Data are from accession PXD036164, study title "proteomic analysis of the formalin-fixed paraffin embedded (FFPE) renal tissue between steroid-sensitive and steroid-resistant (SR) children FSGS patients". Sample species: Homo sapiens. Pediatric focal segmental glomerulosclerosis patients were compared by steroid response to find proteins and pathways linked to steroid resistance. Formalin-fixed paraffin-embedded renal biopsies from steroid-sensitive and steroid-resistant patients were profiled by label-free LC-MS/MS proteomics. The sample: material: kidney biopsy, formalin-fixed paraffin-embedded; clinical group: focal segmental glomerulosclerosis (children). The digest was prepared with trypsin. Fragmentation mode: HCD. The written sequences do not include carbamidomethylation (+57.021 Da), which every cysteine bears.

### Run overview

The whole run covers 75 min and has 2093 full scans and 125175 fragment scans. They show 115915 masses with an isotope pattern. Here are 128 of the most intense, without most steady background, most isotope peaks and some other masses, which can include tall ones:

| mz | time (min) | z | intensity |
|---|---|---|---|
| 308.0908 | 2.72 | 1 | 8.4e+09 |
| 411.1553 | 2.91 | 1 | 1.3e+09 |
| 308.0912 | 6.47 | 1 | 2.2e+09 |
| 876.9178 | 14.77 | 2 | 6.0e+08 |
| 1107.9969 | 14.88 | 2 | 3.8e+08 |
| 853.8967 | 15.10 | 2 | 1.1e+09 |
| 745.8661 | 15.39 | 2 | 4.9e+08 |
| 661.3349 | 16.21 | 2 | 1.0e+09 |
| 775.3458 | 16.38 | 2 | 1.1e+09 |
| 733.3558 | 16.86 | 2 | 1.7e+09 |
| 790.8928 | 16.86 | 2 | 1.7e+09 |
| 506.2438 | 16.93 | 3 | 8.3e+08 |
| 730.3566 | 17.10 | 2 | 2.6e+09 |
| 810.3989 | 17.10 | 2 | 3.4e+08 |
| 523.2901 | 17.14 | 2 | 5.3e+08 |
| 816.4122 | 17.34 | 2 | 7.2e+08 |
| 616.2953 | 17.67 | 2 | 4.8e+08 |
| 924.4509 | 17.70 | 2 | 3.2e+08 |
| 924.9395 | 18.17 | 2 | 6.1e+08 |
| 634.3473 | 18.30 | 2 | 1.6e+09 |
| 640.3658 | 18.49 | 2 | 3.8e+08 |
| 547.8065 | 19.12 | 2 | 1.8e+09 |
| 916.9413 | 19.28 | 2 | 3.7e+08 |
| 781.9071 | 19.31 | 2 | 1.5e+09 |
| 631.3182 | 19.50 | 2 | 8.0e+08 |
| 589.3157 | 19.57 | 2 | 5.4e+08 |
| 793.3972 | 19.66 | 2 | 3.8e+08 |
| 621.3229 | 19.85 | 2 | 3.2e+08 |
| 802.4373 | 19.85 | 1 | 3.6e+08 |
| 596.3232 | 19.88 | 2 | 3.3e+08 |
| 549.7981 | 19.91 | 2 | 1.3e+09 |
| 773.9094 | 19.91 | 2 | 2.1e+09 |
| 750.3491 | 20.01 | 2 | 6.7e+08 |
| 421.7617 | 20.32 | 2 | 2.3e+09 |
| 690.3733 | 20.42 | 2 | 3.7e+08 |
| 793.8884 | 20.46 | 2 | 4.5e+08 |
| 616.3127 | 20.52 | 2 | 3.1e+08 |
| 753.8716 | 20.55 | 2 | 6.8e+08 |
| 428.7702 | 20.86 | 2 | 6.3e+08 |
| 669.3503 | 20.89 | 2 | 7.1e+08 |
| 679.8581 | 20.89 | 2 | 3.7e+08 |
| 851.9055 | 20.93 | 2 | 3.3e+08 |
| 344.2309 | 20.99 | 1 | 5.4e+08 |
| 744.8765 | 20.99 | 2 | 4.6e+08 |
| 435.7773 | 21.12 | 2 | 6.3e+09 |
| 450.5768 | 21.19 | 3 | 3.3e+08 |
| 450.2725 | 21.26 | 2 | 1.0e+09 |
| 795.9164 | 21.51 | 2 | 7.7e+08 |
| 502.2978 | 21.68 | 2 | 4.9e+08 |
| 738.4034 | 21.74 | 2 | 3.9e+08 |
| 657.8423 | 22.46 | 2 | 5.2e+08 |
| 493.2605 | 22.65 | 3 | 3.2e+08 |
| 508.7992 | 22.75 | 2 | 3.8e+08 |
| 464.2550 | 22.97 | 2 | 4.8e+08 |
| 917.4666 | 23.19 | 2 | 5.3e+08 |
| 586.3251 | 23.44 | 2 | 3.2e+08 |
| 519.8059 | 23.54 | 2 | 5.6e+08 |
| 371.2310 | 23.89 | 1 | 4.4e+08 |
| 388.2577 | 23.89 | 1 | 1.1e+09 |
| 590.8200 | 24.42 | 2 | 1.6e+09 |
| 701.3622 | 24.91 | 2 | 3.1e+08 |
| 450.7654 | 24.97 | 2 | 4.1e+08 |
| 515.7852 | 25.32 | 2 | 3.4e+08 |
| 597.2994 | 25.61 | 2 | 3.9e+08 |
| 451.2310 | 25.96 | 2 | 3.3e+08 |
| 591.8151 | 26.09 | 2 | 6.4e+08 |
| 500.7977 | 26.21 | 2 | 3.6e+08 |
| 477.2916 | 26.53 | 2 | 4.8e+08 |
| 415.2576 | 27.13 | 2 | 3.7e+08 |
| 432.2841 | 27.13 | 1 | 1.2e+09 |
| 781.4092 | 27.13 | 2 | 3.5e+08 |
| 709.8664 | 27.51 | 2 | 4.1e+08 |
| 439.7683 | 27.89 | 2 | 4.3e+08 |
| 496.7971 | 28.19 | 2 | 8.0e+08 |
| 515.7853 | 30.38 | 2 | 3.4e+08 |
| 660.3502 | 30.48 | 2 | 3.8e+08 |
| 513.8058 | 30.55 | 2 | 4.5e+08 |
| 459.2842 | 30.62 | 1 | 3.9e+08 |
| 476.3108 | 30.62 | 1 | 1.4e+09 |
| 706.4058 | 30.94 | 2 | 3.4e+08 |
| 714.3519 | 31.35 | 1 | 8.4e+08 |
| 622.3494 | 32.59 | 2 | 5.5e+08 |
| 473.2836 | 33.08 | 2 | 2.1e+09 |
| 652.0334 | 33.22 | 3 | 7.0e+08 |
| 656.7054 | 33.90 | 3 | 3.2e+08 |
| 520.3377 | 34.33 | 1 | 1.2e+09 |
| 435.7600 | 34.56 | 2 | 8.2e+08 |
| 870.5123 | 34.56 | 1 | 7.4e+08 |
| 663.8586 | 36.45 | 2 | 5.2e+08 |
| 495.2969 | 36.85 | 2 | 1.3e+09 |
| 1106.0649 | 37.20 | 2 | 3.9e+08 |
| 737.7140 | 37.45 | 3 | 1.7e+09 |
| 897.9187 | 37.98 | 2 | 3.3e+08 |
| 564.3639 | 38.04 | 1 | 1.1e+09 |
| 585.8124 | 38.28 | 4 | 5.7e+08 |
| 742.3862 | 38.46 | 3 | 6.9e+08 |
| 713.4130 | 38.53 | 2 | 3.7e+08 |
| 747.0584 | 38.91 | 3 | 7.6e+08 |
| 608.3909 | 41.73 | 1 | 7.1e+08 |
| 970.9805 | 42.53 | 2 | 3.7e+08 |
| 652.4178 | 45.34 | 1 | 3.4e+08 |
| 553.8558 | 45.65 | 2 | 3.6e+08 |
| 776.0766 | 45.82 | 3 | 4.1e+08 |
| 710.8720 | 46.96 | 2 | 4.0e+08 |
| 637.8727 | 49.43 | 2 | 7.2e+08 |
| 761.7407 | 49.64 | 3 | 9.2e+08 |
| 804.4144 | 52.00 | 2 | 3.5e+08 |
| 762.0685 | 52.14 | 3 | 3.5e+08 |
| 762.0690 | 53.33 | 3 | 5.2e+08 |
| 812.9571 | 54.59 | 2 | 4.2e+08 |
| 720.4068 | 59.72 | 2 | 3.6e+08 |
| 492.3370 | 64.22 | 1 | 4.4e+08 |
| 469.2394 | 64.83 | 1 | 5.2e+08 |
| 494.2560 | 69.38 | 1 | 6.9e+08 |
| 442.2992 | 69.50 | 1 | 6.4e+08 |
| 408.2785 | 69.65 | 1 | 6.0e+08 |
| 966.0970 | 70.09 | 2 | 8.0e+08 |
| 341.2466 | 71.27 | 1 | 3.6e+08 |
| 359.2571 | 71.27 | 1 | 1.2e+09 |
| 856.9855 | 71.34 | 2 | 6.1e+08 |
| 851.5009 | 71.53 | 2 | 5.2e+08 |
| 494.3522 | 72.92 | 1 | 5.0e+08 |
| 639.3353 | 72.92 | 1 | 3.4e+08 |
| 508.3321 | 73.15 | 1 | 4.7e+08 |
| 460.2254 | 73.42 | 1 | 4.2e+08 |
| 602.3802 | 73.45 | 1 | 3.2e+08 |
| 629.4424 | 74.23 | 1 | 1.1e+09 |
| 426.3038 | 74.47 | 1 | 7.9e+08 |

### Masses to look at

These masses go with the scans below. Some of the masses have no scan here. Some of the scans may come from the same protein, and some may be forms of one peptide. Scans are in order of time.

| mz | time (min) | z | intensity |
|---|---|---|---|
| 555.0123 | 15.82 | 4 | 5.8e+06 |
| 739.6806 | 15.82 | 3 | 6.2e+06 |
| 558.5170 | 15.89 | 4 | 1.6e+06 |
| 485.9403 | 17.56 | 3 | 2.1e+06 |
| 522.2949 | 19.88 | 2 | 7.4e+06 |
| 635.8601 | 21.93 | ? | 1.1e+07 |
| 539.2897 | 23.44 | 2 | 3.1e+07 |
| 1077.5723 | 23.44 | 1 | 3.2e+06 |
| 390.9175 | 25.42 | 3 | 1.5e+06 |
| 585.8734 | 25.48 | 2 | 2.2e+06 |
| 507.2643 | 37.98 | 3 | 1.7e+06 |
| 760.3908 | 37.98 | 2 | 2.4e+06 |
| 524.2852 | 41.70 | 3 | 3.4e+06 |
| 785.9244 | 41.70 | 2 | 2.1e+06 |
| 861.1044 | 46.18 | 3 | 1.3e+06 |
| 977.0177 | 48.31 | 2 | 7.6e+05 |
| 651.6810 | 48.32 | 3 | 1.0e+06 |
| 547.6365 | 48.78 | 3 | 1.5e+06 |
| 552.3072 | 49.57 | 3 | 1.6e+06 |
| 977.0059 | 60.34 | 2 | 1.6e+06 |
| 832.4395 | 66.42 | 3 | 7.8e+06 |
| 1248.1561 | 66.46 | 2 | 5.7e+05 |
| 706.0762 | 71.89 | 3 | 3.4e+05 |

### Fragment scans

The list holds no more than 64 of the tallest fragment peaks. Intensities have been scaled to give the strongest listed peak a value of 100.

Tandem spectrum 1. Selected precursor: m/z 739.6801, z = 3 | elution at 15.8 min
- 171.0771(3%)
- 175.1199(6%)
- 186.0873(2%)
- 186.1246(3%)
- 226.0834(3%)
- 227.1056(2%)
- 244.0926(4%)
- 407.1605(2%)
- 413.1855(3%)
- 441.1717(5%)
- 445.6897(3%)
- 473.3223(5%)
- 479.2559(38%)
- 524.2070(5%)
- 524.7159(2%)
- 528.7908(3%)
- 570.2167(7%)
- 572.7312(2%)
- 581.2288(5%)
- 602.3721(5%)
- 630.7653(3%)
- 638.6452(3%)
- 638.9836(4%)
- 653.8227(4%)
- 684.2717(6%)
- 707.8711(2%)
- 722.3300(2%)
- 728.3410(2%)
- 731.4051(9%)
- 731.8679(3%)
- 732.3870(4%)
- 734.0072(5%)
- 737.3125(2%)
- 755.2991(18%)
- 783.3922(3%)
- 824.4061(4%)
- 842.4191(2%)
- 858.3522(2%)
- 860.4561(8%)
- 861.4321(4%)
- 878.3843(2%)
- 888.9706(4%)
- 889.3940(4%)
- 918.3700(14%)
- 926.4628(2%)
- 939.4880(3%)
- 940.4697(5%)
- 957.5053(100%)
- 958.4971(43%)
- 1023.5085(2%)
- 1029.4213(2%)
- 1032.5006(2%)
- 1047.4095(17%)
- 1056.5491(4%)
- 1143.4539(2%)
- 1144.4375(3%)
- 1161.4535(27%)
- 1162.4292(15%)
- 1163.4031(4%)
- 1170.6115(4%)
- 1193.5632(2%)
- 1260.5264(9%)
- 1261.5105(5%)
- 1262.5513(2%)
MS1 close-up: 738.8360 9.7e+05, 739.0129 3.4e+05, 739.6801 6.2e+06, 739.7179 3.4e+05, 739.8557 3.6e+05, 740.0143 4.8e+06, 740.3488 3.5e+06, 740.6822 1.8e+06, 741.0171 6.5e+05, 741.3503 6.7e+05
Candidate peptides:
1) SSEHENAYENVPEEEGK[+14.0157]VR (probable)
Fragment ions: 175.1199 is y1, 473.3223 is y4, 602.3721 is y5, 731.4051 is y6, 860.4561 is y7, 957.5053 is y8, 479.2559 is y8++, 528.7908 is y9++, 1170.6115 is y10, 731.8679 is y12++, 824.4061 is y14++, 638.6452 is y16+++, 441.1717 is b4, 570.2167 is b5, 684.2717 is b6, 755.2991 is b7, 918.3700 is b8, 1047.4095 is b9, 524.2070 is b9++, 1161.4535 is b10, 581.2288 is b10++, 1260.5264 is b11, 630.7653 is b11++, 939.4880 is y8-H2O, 940.4697 is y8-NH3, 1143.4539 is b10-H2O, 1144.4375 is b10-NH3, 734.0072 is precursor-NH3+++, 186.0873 is internal NA, 226.0834 is internal EN-H2O, 227.1056 is internal PE, 244.0926 is internal EN, 407.1605 is internal YEN, 638.9836 is y16+++ iso1

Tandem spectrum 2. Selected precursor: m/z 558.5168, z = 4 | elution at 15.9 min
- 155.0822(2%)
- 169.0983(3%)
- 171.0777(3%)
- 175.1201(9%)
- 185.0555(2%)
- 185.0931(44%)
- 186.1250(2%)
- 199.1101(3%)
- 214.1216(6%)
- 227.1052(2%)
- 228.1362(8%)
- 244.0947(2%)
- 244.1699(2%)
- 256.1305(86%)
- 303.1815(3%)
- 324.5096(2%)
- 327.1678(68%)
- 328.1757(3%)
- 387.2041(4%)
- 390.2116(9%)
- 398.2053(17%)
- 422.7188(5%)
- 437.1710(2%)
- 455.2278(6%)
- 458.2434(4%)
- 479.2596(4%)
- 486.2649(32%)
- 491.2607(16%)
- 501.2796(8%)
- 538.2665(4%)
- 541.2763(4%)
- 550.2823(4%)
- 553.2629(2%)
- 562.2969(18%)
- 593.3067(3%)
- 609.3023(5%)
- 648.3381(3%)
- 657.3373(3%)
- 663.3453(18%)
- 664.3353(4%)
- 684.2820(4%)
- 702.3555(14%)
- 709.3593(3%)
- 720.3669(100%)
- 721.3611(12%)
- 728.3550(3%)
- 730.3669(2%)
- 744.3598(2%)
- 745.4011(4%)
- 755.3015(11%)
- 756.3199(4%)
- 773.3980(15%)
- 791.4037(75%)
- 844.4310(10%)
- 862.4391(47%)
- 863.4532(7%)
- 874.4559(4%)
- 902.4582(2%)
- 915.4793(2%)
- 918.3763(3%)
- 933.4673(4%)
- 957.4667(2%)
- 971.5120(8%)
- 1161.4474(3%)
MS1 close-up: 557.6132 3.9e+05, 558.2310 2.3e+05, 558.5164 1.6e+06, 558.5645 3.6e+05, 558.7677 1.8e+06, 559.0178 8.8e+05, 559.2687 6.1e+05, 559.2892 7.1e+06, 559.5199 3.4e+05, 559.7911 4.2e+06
Candidate peptides:
1) SSEHENAYENVPEEEGK[+28.0313]VR (unlikely)
Fragment ions: 175.1201 is y1, 244.1699 is y4++, 874.4559 is y7, 971.5120 is y8, 486.2649 is y8++, 324.5096 is y8+++, 657.3373 is y11++, 755.3015 is b7, 918.3763 is b8, 1161.4474 is b10, 648.3381 is y11-H2O++, 730.3669 is y12-NH3++

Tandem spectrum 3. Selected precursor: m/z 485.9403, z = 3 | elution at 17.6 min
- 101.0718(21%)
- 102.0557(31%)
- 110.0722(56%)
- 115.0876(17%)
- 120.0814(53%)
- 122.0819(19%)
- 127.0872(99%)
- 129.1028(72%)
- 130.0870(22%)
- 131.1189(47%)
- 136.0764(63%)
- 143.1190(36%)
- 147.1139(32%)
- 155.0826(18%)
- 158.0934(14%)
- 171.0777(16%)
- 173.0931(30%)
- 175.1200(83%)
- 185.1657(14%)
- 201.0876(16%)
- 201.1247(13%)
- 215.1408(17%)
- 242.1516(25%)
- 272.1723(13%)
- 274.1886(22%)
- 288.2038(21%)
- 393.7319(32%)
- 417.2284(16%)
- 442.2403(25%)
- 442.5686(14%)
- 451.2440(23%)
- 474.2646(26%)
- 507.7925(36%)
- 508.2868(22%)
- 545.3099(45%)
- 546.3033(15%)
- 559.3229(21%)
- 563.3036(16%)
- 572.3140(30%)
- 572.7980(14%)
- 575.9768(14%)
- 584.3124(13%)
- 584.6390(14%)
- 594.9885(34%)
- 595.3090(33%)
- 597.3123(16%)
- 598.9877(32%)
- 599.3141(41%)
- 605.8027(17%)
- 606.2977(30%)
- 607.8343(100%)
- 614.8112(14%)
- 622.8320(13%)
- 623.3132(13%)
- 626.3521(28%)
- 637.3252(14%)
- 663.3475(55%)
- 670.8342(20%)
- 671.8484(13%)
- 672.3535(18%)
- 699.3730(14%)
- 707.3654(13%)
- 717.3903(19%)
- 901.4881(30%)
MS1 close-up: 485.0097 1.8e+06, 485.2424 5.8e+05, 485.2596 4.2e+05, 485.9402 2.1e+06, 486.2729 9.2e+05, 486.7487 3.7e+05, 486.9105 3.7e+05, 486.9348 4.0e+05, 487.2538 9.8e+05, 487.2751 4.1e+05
Candidate peptides:
1) LQAEID[+14.0157]NIKNQR (possible)
2) LQAEIDNIK[+14.0157]NQR (unlikely)
The fragments leave the site open.
Fragment ions (first sequence): 175.1200 is y1, 417.2284 is y3, 545.3099 is y4, 901.4881 is y7, 451.2440 is y7++, 507.7925 is y8++, 572.3140 is y9++, 607.8343 is y10++, 671.8484 is y11++, 242.1516 is b2, 158.0934 is y1-NH3, 442.2403 is y7-H2O++, 563.3036 is y9-H2O++, 599.3141 is y10-NH3++, 663.3475 is y11-NH3++, 101.0718 is imm Q, 102.0557 is imm E, 672.3535 is y11++ iso1

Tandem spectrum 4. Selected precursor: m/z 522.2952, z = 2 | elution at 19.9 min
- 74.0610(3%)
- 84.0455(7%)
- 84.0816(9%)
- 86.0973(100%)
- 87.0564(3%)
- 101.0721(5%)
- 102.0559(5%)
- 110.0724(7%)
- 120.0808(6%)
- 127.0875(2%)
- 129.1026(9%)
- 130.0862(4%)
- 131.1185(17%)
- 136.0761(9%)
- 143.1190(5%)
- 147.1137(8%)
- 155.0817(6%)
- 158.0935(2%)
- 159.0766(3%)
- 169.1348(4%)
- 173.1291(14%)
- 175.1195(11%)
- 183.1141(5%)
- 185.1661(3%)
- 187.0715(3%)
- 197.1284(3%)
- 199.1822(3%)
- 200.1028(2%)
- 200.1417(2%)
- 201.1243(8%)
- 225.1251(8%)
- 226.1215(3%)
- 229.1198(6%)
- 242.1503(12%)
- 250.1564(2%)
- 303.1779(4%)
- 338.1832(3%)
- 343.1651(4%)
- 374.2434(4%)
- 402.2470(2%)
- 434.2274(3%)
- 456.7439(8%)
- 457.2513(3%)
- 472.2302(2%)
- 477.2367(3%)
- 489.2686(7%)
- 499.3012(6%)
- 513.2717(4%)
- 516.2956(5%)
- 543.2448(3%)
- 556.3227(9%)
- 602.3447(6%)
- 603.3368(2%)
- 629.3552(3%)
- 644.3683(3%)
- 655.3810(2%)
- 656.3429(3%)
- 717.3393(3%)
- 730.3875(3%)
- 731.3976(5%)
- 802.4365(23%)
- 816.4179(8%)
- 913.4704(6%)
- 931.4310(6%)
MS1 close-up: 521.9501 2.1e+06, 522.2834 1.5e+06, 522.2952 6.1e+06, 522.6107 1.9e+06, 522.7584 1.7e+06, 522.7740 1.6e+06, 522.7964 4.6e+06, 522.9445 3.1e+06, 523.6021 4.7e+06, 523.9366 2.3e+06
Candidate peptides:
1) LQAEIDNIK (confident)
Fragment ions: 147.1137 is y1, 374.2434 is y3, 489.2686 is y4, 731.3976 is y6, 802.4365 is y7, 242.1503 is b2, 129.1026 is y1-H2O, 130.0862 is y1-NH3, 913.4704 is y8-NH3, 456.7439 is y8-H2O++, 225.1251 is b2-NH3, 200.1028 is internal QA, 201.1243 is internal ID-CO, 229.1198 is internal ID, 343.1651 is internal IDN, 84.0455 is imm E-H2O, 84.0816 is imm K-NH3, 86.0973 is imm L/I, 87.0564 is imm N, 101.0721 is imm Q, 102.0559 is imm E

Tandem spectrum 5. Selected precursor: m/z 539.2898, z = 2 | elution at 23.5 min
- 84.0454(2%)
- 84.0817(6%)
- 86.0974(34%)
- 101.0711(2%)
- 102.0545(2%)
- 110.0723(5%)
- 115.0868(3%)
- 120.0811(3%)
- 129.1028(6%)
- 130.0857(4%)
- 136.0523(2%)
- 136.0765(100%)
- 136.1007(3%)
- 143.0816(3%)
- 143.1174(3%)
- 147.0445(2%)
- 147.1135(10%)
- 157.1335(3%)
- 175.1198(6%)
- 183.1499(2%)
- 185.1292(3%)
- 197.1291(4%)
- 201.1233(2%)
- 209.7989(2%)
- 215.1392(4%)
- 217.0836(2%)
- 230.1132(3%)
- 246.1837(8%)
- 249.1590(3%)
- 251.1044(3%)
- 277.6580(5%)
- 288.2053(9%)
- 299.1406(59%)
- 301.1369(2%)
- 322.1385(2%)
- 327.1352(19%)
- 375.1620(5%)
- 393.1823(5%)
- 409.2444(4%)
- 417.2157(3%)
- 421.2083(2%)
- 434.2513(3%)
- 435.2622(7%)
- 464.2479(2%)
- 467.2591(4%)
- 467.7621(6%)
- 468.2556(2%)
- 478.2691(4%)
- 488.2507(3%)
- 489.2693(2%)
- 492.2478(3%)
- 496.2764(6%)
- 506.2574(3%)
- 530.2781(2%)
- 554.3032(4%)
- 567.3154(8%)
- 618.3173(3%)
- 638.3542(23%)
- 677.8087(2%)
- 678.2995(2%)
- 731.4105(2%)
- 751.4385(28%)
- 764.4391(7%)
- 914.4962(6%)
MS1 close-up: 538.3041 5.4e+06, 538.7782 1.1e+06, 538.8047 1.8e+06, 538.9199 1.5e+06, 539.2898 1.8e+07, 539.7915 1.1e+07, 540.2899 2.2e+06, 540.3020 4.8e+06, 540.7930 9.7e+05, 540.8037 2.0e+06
Candidate peptides:
1) YYIAASYVK (confident)
Fragment ions: 147.1135 is y1, 246.1837 is y2, 409.2444 is y3, 496.2764 is y4, 567.3154 is y5, 638.3542 is y6, 751.4385 is y7, 914.4962 is y8, 327.1352 is b2, 129.1028 is y1-H2O, 130.0857 is y1-NH3, 478.2691 is y4-H2O, 299.1406 is a2, 530.2781 is precursor-H2O++, 115.0868 is internal AA-CO, 143.0816 is internal AA, 157.1335 is internal IA-CO, 185.1292 is internal IA, 230.1132 is internal AAS, 251.1044 is internal SY, 322.1385 is internal ASY, 421.2083 is internal ASYV, 84.0817 is imm K-NH3, 86.0974 is imm L/I, 136.0765 is imm Y

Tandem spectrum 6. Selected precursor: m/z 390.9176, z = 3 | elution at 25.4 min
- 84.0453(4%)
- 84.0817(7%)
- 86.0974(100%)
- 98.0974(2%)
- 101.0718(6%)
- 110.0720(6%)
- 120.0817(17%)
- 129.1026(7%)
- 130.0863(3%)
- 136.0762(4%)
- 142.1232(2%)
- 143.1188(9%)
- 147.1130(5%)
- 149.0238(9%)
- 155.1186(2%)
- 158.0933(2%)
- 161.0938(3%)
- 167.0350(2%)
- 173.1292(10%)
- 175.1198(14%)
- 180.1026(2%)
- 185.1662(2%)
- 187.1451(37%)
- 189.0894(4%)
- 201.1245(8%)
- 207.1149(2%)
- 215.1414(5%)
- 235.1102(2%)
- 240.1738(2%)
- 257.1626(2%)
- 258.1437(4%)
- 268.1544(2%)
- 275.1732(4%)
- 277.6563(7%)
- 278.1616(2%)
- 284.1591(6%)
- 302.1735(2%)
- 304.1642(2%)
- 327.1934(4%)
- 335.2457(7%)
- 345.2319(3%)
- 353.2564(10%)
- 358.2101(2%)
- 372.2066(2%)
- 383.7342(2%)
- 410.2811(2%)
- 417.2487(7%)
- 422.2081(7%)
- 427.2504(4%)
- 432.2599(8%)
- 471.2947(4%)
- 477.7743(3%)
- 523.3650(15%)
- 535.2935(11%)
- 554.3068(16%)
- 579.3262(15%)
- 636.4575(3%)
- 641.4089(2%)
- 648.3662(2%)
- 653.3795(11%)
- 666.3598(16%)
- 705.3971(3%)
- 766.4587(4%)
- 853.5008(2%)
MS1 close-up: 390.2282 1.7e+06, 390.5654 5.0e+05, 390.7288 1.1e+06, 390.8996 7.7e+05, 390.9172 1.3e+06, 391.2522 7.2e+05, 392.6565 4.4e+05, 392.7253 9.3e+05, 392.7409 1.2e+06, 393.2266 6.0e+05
Candidate peptides:
1) K[+14.0157]PIIGILM[+15.9949]QK (probable)
Fragment ions: 147.1130 is y1, 275.1732 is y2, 422.2081 is y3, 535.2935 is y4, 268.1544 is y4++, 648.3662 is y5, 705.3971 is y6, 240.1738 is b2, 353.2564 is b3, 523.3650 is b5, 129.1026 is y1-H2O, 130.0863 is y1-NH3, 257.1626 is y2-H2O, 258.1437 is y2-NH3, 358.2101 is y3-CH4SO, 471.2947 is y4-CH4SO, 335.2457 is b3-H2O, 84.0453 is imm Q-NH3, 84.0817 is imm K-NH3, 86.0974 is imm L/I, 101.0718 is imm Q

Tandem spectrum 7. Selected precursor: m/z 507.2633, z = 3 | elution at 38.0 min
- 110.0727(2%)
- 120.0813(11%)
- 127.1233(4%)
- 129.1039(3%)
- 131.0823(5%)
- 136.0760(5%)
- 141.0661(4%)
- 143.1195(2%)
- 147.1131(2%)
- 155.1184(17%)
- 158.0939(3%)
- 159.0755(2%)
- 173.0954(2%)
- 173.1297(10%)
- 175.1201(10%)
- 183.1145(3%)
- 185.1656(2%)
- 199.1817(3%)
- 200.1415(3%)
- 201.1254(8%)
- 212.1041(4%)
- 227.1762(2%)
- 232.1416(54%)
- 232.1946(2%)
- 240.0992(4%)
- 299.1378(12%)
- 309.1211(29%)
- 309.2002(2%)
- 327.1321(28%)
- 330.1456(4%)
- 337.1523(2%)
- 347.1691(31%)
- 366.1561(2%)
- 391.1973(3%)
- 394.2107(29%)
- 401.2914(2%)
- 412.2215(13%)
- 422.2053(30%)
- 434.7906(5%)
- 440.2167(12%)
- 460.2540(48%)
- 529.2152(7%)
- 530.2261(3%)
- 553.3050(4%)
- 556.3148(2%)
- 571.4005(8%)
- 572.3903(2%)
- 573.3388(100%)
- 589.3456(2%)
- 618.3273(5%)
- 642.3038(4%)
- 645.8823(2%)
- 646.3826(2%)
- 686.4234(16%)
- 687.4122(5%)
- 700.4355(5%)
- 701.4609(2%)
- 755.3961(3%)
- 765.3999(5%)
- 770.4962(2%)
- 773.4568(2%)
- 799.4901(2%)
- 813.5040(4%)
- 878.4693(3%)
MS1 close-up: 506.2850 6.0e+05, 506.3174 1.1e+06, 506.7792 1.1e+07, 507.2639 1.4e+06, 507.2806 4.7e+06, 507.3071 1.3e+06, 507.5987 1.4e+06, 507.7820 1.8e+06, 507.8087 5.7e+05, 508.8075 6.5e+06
Candidate peptides:
1) HGGNYLLFNLSER (probable)
Fragment ions: 175.1201 is y1, 391.1973 is y3, 618.3273 is y5, 765.3999 is y6, 878.4693 is y7, 366.1561 is b4, 529.2152 is b5, 642.3038 is b6, 755.3961 is b7, 158.0939 is y1-NH3, 110.0727 is imm H, 120.0813 is imm F, 136.0760 is imm Y

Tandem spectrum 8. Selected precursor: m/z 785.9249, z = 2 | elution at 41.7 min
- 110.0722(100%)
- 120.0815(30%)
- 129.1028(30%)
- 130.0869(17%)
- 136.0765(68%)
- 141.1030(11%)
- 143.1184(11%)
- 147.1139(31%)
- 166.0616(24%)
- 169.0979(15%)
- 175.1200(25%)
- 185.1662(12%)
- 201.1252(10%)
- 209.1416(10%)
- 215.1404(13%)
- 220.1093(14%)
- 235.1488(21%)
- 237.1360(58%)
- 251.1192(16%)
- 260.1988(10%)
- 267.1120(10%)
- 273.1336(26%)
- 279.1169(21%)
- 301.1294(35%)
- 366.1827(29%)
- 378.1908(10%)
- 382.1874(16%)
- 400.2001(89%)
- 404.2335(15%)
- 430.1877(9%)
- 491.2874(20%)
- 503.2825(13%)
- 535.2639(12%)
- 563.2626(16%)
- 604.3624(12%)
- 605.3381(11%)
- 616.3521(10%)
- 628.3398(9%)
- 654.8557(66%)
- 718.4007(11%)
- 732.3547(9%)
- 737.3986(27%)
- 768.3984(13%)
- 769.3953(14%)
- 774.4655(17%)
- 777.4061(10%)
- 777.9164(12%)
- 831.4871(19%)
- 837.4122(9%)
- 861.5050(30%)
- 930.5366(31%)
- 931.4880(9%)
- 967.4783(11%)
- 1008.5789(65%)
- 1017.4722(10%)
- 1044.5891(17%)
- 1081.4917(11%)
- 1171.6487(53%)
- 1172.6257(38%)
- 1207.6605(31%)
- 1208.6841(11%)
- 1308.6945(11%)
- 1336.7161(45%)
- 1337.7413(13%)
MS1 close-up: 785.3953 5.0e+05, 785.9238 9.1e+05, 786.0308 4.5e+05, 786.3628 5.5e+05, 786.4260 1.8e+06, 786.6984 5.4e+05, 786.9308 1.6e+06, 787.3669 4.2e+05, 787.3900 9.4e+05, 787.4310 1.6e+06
Candidate peptides:
1) YVHYFSGLLSGSIK (confident)
Fragment ions: 147.1139 is y1, 260.1988 is y2, 491.2874 is y5, 604.3624 is y6, 774.4655 is y8, 861.5050 is y9, 1008.5789 is y10, 1171.6487 is y11, 1308.6945 is y12, 654.8557 is y12++, 400.2001 is b3, 563.2626 is b4, 967.4783 is b8, 129.1028 is y1-H2O, 130.0869 is y1-NH3, 382.1874 is b3-H2O, 235.1488 is a2, 777.4061 is precursor-NH3++, 201.1252 is internal LS, 209.1416 is internal VH-CO, 237.1360 is internal VH, 301.1294 is internal HY, 110.0722 is imm H, 120.0815 is imm F, 136.0765 is imm Y

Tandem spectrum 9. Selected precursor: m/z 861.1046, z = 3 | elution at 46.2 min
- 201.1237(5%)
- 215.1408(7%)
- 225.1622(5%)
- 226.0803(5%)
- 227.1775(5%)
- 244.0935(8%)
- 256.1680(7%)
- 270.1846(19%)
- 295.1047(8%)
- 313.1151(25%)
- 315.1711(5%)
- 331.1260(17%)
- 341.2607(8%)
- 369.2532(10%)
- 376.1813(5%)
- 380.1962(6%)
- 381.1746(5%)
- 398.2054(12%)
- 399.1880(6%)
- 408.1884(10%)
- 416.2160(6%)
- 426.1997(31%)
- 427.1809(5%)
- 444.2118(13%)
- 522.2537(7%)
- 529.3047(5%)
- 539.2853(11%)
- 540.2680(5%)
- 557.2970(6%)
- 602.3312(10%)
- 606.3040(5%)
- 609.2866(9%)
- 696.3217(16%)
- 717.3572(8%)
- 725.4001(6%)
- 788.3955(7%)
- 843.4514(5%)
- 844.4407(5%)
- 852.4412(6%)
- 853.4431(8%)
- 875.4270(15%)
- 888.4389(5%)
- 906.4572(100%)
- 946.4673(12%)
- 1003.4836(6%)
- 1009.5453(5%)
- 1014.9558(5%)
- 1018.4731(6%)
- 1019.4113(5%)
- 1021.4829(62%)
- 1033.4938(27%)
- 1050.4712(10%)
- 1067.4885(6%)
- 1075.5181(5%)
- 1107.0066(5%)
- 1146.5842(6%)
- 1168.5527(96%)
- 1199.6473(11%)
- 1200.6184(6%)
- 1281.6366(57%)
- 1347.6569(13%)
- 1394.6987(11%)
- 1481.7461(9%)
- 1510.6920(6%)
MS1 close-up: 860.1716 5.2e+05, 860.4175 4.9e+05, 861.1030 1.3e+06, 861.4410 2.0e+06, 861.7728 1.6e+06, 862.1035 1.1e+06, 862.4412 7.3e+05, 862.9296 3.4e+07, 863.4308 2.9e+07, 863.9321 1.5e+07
Candidate peptides:
1) IGVVIAAYM[+15.9949]HYSNISASADQALDR (probable)
Fragment ions: 602.3312 is y5, 717.3572 is y6, 788.3955 is y7, 875.4270 is y8, 946.4673 is y9, 1033.4938 is y10, 1146.5842 is y11, 1347.6569 is y13, 1014.9558 is y18++, 1050.4712 is y19++, 1107.0066 is y20++, 270.1846 is b3, 369.2532 is b4, 888.4389 is b17-H2O++

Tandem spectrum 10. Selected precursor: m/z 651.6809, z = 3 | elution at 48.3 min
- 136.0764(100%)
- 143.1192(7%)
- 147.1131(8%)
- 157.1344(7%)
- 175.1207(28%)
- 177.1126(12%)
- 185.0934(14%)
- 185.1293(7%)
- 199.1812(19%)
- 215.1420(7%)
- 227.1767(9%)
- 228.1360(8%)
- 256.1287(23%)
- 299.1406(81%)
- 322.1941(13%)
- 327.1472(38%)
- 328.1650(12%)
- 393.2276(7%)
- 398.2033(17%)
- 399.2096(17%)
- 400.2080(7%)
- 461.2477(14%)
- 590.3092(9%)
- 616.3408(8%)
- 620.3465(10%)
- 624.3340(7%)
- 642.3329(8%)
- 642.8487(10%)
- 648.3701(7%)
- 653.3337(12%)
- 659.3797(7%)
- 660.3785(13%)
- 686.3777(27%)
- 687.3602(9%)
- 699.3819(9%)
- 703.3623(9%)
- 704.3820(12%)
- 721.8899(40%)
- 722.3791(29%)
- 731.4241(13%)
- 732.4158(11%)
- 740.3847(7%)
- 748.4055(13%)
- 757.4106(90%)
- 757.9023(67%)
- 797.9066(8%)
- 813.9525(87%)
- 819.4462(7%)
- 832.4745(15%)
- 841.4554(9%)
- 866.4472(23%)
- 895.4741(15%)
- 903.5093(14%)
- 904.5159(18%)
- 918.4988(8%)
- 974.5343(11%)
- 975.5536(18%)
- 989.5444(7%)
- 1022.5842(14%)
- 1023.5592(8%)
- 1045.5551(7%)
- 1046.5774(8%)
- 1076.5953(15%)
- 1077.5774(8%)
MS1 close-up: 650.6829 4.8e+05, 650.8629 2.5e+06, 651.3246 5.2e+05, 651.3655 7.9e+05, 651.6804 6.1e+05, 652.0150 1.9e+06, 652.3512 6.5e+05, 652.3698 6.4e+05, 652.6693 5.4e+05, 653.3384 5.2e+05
Candidate peptides:
1) YYIAASYVK[+28.0313]YLESAGAR (probable)
Fragment ions: 175.1207 is y1, 461.2477 is y5, 703.3623 is y7, 866.4472 is y8, 1022.5842 is y9, 642.8487 is y11++, 686.3777 is y12++, 721.8899 is y13++, 757.4106 is y14++, 813.9525 is y15++, 895.4741 is y16++, 748.4055 is y14-H2O++, 299.1406 is a2, 157.1344 is internal IA-CO, 185.1293 is internal IA, 136.0764 is imm Y

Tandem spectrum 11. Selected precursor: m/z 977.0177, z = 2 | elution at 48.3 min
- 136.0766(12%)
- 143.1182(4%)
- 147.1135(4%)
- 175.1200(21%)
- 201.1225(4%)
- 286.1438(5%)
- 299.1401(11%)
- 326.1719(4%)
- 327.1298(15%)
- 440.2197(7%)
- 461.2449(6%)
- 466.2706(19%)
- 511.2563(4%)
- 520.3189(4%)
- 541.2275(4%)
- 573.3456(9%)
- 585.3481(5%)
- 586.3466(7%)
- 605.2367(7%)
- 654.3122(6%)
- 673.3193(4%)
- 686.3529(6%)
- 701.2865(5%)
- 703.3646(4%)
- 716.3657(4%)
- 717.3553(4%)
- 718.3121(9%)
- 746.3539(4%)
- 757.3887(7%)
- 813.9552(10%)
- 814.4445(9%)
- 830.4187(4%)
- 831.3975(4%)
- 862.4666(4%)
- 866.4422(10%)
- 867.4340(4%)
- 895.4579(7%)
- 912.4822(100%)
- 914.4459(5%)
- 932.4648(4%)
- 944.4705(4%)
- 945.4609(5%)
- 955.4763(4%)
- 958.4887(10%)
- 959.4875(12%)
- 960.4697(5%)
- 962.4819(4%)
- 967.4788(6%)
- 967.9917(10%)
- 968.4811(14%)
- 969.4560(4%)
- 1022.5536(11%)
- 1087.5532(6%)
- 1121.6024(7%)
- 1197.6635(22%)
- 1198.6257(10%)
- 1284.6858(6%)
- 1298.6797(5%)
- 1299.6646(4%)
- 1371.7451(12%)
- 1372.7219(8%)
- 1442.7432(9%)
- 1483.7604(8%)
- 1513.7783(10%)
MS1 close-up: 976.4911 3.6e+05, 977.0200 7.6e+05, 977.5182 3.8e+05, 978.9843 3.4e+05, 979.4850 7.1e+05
The same neutral mass as scan 10, at another charge and at about the same time. Shared peaks include that scan's y1, y5, y7, y8 and y15++.
Candidate peptides:
1) YYIAASYVK[+28.0313]YLESAGAR (probable)
Fragment ions: 175.1200 is y1, 461.2449 is y5, 703.3646 is y7, 866.4422 is y8, 1022.5536 is y9, 1284.6858 is y11, 1371.7451 is y12, 1442.7432 is y13, 1513.7783 is y14, 813.9552 is y15++, 327.1298 is b2, 440.2197 is b3, 511.2563 is b4, 686.3529 is y7-NH3, 299.1401 is a2, 967.9917 is precursor-H2O++, 968.4811 is precursor-NH3++, 136.0766 is imm Y

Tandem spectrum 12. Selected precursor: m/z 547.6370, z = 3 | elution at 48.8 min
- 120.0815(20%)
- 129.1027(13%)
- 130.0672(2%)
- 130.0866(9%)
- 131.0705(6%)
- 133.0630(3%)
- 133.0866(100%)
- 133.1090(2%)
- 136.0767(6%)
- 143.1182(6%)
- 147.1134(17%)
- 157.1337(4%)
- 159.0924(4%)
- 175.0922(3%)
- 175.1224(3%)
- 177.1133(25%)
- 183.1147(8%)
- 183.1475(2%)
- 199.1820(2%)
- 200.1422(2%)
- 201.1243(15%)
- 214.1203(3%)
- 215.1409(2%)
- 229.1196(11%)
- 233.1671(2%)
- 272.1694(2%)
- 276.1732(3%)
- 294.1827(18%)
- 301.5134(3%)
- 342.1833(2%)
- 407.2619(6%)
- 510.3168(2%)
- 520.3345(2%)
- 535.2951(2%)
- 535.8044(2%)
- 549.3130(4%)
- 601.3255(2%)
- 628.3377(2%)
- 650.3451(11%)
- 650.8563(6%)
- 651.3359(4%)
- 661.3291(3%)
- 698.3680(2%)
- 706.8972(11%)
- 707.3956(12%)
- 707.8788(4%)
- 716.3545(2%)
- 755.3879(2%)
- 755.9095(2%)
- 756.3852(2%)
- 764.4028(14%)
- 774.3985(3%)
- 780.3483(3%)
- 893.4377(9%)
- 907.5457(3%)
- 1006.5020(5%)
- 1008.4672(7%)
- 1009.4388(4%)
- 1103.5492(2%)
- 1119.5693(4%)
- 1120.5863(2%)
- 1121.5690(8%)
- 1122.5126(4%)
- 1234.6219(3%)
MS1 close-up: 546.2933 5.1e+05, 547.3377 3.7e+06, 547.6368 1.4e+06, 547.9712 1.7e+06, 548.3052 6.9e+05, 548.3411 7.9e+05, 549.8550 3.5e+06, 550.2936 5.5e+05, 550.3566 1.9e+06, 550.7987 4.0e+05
Candidate peptides:
1) LDLTEK[+14.0157]DYEILFK (possible)
2) LDLTEKDYE[+14.0157]ILFK (unlikely)
3) LDLTEKD[+14.0157]YEILFK (unlikely)
The fragments leave the site open.
Fragment ions (first sequence): 147.1134 is y1, 294.1827 is y2, 407.2619 is y3, 535.2951 is y8++, 650.3451 is y10++, 706.8972 is y11++, 764.4028 is y12++, 229.1196 is b2, 1234.6219 is b10, 129.1027 is y1-H2O, 130.0866 is y1-NH3, 276.1732 is y2-H2O, 698.3680 is y11-NH3++, 755.3879 is y12-H2O++, 201.1243 is a2, 120.0815 is imm F, 136.0767 is imm Y, 707.3956 is y11++ iso1

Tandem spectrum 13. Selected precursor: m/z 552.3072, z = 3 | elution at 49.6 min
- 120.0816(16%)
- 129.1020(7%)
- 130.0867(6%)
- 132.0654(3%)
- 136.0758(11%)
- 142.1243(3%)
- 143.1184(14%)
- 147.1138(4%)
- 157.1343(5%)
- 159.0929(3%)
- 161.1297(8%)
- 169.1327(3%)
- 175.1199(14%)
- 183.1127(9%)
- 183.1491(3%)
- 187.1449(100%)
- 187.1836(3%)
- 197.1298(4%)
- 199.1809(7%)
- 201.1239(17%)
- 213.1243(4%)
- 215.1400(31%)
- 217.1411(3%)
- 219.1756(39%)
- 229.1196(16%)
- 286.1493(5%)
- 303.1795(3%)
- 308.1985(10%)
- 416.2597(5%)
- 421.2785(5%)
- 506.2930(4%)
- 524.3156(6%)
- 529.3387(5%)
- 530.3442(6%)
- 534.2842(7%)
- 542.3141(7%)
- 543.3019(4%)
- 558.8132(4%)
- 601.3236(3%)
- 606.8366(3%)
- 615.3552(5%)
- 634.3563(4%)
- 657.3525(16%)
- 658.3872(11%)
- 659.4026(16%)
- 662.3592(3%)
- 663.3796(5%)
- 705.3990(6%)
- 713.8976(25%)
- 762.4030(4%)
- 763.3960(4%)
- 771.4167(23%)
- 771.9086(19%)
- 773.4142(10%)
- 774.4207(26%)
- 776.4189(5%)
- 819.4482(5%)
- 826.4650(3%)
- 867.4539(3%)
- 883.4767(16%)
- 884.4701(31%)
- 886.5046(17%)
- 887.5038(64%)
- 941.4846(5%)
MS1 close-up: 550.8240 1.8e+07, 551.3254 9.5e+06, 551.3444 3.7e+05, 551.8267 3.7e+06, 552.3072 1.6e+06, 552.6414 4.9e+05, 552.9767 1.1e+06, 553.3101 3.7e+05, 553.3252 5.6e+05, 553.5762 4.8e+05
Candidate peptides: no confident match

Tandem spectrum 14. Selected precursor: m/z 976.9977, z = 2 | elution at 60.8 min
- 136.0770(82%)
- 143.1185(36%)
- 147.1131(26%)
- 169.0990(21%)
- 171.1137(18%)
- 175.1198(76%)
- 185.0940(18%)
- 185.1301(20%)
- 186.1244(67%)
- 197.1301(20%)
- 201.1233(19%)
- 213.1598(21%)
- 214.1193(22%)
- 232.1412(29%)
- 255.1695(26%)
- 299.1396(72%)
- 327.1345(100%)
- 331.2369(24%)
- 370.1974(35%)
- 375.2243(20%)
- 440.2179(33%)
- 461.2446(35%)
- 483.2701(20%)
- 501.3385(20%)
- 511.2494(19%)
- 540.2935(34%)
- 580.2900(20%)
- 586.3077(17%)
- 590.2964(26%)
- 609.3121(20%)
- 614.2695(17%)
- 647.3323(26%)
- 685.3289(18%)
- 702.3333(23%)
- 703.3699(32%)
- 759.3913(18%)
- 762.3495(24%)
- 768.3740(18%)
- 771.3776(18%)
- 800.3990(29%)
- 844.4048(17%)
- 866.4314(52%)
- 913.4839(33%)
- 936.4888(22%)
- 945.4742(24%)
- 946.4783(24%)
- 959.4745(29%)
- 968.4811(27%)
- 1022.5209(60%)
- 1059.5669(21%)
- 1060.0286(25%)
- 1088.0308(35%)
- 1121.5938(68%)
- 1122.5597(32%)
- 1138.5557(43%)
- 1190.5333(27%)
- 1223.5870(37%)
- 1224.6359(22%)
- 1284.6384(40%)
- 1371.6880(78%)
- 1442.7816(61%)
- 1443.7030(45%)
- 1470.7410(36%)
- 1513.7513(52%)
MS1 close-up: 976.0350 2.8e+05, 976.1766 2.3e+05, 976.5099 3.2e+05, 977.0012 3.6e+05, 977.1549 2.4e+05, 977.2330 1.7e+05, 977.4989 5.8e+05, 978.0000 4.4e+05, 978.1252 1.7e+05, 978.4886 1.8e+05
The same precursor as scan 11, but 12 min later. A modification may sit on another residue here, which would move the fragments between the two sites. The peaks in common include that scan's b2, b3, b4, y1, y5, y7, y8 and y14.
Candidate peptides:
1) YYIAASYVK[+27.9949]YLESAGAR (probable)
Fragment ions: 175.1198 is y1, 461.2446 is y5, 590.2964 is y6, 703.3699 is y7, 866.4314 is y8, 1022.5209 is y9, 1121.5938 is y10, 1284.6384 is y11, 1371.6880 is y12, 1513.7513 is y14, 327.1345 is b2, 440.2179 is b3, 511.2494 is b4, 299.1396 is a2, 968.4811 is precursor-NH3++, 136.0770 is imm Y

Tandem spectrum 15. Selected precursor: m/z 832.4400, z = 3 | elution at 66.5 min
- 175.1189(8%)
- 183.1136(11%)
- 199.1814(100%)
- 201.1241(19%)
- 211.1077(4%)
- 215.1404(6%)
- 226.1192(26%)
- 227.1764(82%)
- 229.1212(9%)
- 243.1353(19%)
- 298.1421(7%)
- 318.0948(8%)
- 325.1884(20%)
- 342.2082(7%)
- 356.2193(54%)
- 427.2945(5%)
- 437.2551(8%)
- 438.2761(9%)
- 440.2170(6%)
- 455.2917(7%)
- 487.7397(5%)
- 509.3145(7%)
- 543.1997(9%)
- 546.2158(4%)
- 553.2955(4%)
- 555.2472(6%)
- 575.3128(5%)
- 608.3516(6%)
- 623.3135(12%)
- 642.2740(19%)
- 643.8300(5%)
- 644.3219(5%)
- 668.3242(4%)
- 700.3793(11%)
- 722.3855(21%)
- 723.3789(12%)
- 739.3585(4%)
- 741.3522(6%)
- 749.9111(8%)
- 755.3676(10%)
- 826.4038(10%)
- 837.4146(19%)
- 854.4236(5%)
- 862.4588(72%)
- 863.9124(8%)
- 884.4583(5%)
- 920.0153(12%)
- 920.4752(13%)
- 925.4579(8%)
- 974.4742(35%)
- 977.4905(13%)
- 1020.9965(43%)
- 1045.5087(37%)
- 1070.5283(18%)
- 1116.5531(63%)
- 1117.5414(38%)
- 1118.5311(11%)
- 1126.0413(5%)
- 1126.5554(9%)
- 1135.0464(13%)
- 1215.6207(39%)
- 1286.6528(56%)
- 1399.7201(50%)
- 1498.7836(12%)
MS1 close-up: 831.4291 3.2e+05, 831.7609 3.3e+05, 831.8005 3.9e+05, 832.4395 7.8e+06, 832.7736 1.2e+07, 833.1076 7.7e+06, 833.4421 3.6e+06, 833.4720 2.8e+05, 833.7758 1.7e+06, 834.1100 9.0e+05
Candidate peptides:
1) LLEVSDDPQVLAVAAHDVGEYVR (confident)
Fragment ions: 175.1189 is y1, 437.2551 is y3, 623.3135 is y5, 722.3855 is y6, 837.4146 is y7, 974.4742 is y8, 487.7397 is y8++, 1045.5087 is y9, 1116.5531 is y10, 1215.6207 is y11, 1286.6528 is y12, 643.8300 is y12++, 1399.7201 is y13, 700.3793 is y13++, 1498.7836 is y14, 749.9111 is y14++, 862.4588 is y16++, 977.4905 is y18++, 1020.9965 is y19++, 1070.5283 is y20++, 1135.0464 is y21++, 227.1764 is b2, 356.2193 is b3, 455.2917 is b4, 1126.0413 is y21-H2O++, 1126.5554 is y21-NH3++, 199.1814 is a2, 427.2945 is a4, 201.1241 is internal EV-CO, 211.1077 is internal EV-H2O, 215.1404 is internal LE-CO, 226.1192 is internal PQ, 229.1212 is internal EV, 243.1353 is internal LE, 318.0948 is internal SDD, 325.1884 is internal PQV, 438.2761 is internal PQVL, 440.2170 is internal DPQV

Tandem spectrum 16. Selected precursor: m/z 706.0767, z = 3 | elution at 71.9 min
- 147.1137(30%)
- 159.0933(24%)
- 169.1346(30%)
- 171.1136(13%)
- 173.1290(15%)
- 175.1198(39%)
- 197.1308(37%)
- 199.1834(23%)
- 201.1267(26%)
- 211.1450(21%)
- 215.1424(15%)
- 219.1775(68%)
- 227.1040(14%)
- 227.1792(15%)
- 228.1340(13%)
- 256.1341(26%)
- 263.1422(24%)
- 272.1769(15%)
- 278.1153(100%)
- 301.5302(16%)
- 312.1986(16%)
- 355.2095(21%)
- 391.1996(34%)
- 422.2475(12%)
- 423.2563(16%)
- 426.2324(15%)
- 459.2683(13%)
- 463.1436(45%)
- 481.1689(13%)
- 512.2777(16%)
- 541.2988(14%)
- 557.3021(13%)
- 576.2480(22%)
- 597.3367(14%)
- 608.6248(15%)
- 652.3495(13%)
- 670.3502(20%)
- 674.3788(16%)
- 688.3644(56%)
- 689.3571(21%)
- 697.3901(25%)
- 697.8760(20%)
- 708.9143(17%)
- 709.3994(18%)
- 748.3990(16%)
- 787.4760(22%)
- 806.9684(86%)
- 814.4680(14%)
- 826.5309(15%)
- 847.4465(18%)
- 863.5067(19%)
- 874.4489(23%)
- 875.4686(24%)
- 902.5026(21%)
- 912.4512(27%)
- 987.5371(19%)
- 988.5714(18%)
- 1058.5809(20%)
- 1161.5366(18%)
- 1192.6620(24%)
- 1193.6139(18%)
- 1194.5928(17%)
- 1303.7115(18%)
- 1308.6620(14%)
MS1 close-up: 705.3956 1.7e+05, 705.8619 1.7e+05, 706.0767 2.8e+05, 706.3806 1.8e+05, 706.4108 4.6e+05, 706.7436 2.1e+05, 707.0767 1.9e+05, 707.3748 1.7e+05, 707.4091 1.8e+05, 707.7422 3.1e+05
Candidate peptides:
1) YNIIPVLSDILQESVK[+28.0313]EK (unlikely)
Fragment ions: 147.1137 is y1, 988.5714 is y8, 1303.7115 is y11, 652.3495 is y11++, 708.9143 is y12++, 806.9684 is y14++, 863.5067 is y15++, 278.1153 is b2, 391.1996 is b3, 512.2777 is internal PVLSD

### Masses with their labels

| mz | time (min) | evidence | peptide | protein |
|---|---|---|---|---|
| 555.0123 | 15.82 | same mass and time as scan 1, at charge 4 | SSEHENAYENVPEEEGK[+14.0157]VR | PDZK1IP1 |
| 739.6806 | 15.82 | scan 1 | SSEHENAYENVPEEEGK[+14.0157]VR | PDZK1IP1 |
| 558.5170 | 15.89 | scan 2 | SSEHENAYENVPEEEGK[+28.0313]VR (only a guess) | PDZK1IP1, if the peptide is right |
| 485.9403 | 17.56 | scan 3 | LQAEID[+14.0157]NIKNQR (only a guess) | KRT7 (or a close relative), if the peptide is right |
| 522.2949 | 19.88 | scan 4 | LQAEIDNIK | KRT7 (or a close relative) |
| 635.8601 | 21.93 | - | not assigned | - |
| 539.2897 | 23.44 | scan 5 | YYIAASYVK | GGH |
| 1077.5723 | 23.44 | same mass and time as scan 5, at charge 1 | YYIAASYVK | GGH |
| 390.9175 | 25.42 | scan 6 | K[+14.0157]PIIGILM[+15.9949]QK | GGH |
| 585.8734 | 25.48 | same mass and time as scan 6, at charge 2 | K[+14.0157]PIIGILM[+15.9949]QK | GGH |
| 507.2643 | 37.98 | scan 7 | HGGNYLLFNLSER | TNS1 |
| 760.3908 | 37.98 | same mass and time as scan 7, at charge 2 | HGGNYLLFNLSER | TNS1 |
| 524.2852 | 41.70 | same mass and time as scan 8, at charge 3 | YVHYFSGLLSGSIK | TNS1 |
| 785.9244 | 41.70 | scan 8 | YVHYFSGLLSGSIK | TNS1 |
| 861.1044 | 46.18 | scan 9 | IGVVIAAYM[+15.9949]HYSNISASADQALDR | TNS1 |
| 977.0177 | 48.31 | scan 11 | YYIAASYVK[+28.0313]YLESAGAR | GGH |
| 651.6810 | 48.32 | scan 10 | YYIAASYVK[+28.0313]YLESAGAR | GGH |
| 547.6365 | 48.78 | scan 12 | LDLTEK[+14.0157]DYEILFK (site uncertain) | GGH |
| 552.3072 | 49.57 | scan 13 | not assigned | - |
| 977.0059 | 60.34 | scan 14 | YYIAASYVK[+27.9949]YLESAGAR | GGH |
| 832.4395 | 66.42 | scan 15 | LLEVSDDPQVLAVAAHDVGEYVR | ATP6V1H |
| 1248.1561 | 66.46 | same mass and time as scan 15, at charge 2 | LLEVSDDPQVLAVAAHDVGEYVR | ATP6V1H |
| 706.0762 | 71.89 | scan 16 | YNIIPVLSDILQESVK[+28.0313]EK (only a guess) | ATP6V1H, if the peptide is right |

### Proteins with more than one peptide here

- Scans 5, 6, 10, 11, 12 and 14: 4 peptides of Gamma-glutamyl hydrolase (GGH, Q92820). These scans cover residues 33-42, 54-70 and 76-88 of its 318 residues.
- Scans 7, 8 and 9: 3 peptides of Tensin-1 (TNS1, Q9HBL0). These scans cover residues 176-188, 245-268 and 290-303 of its 1839 residues.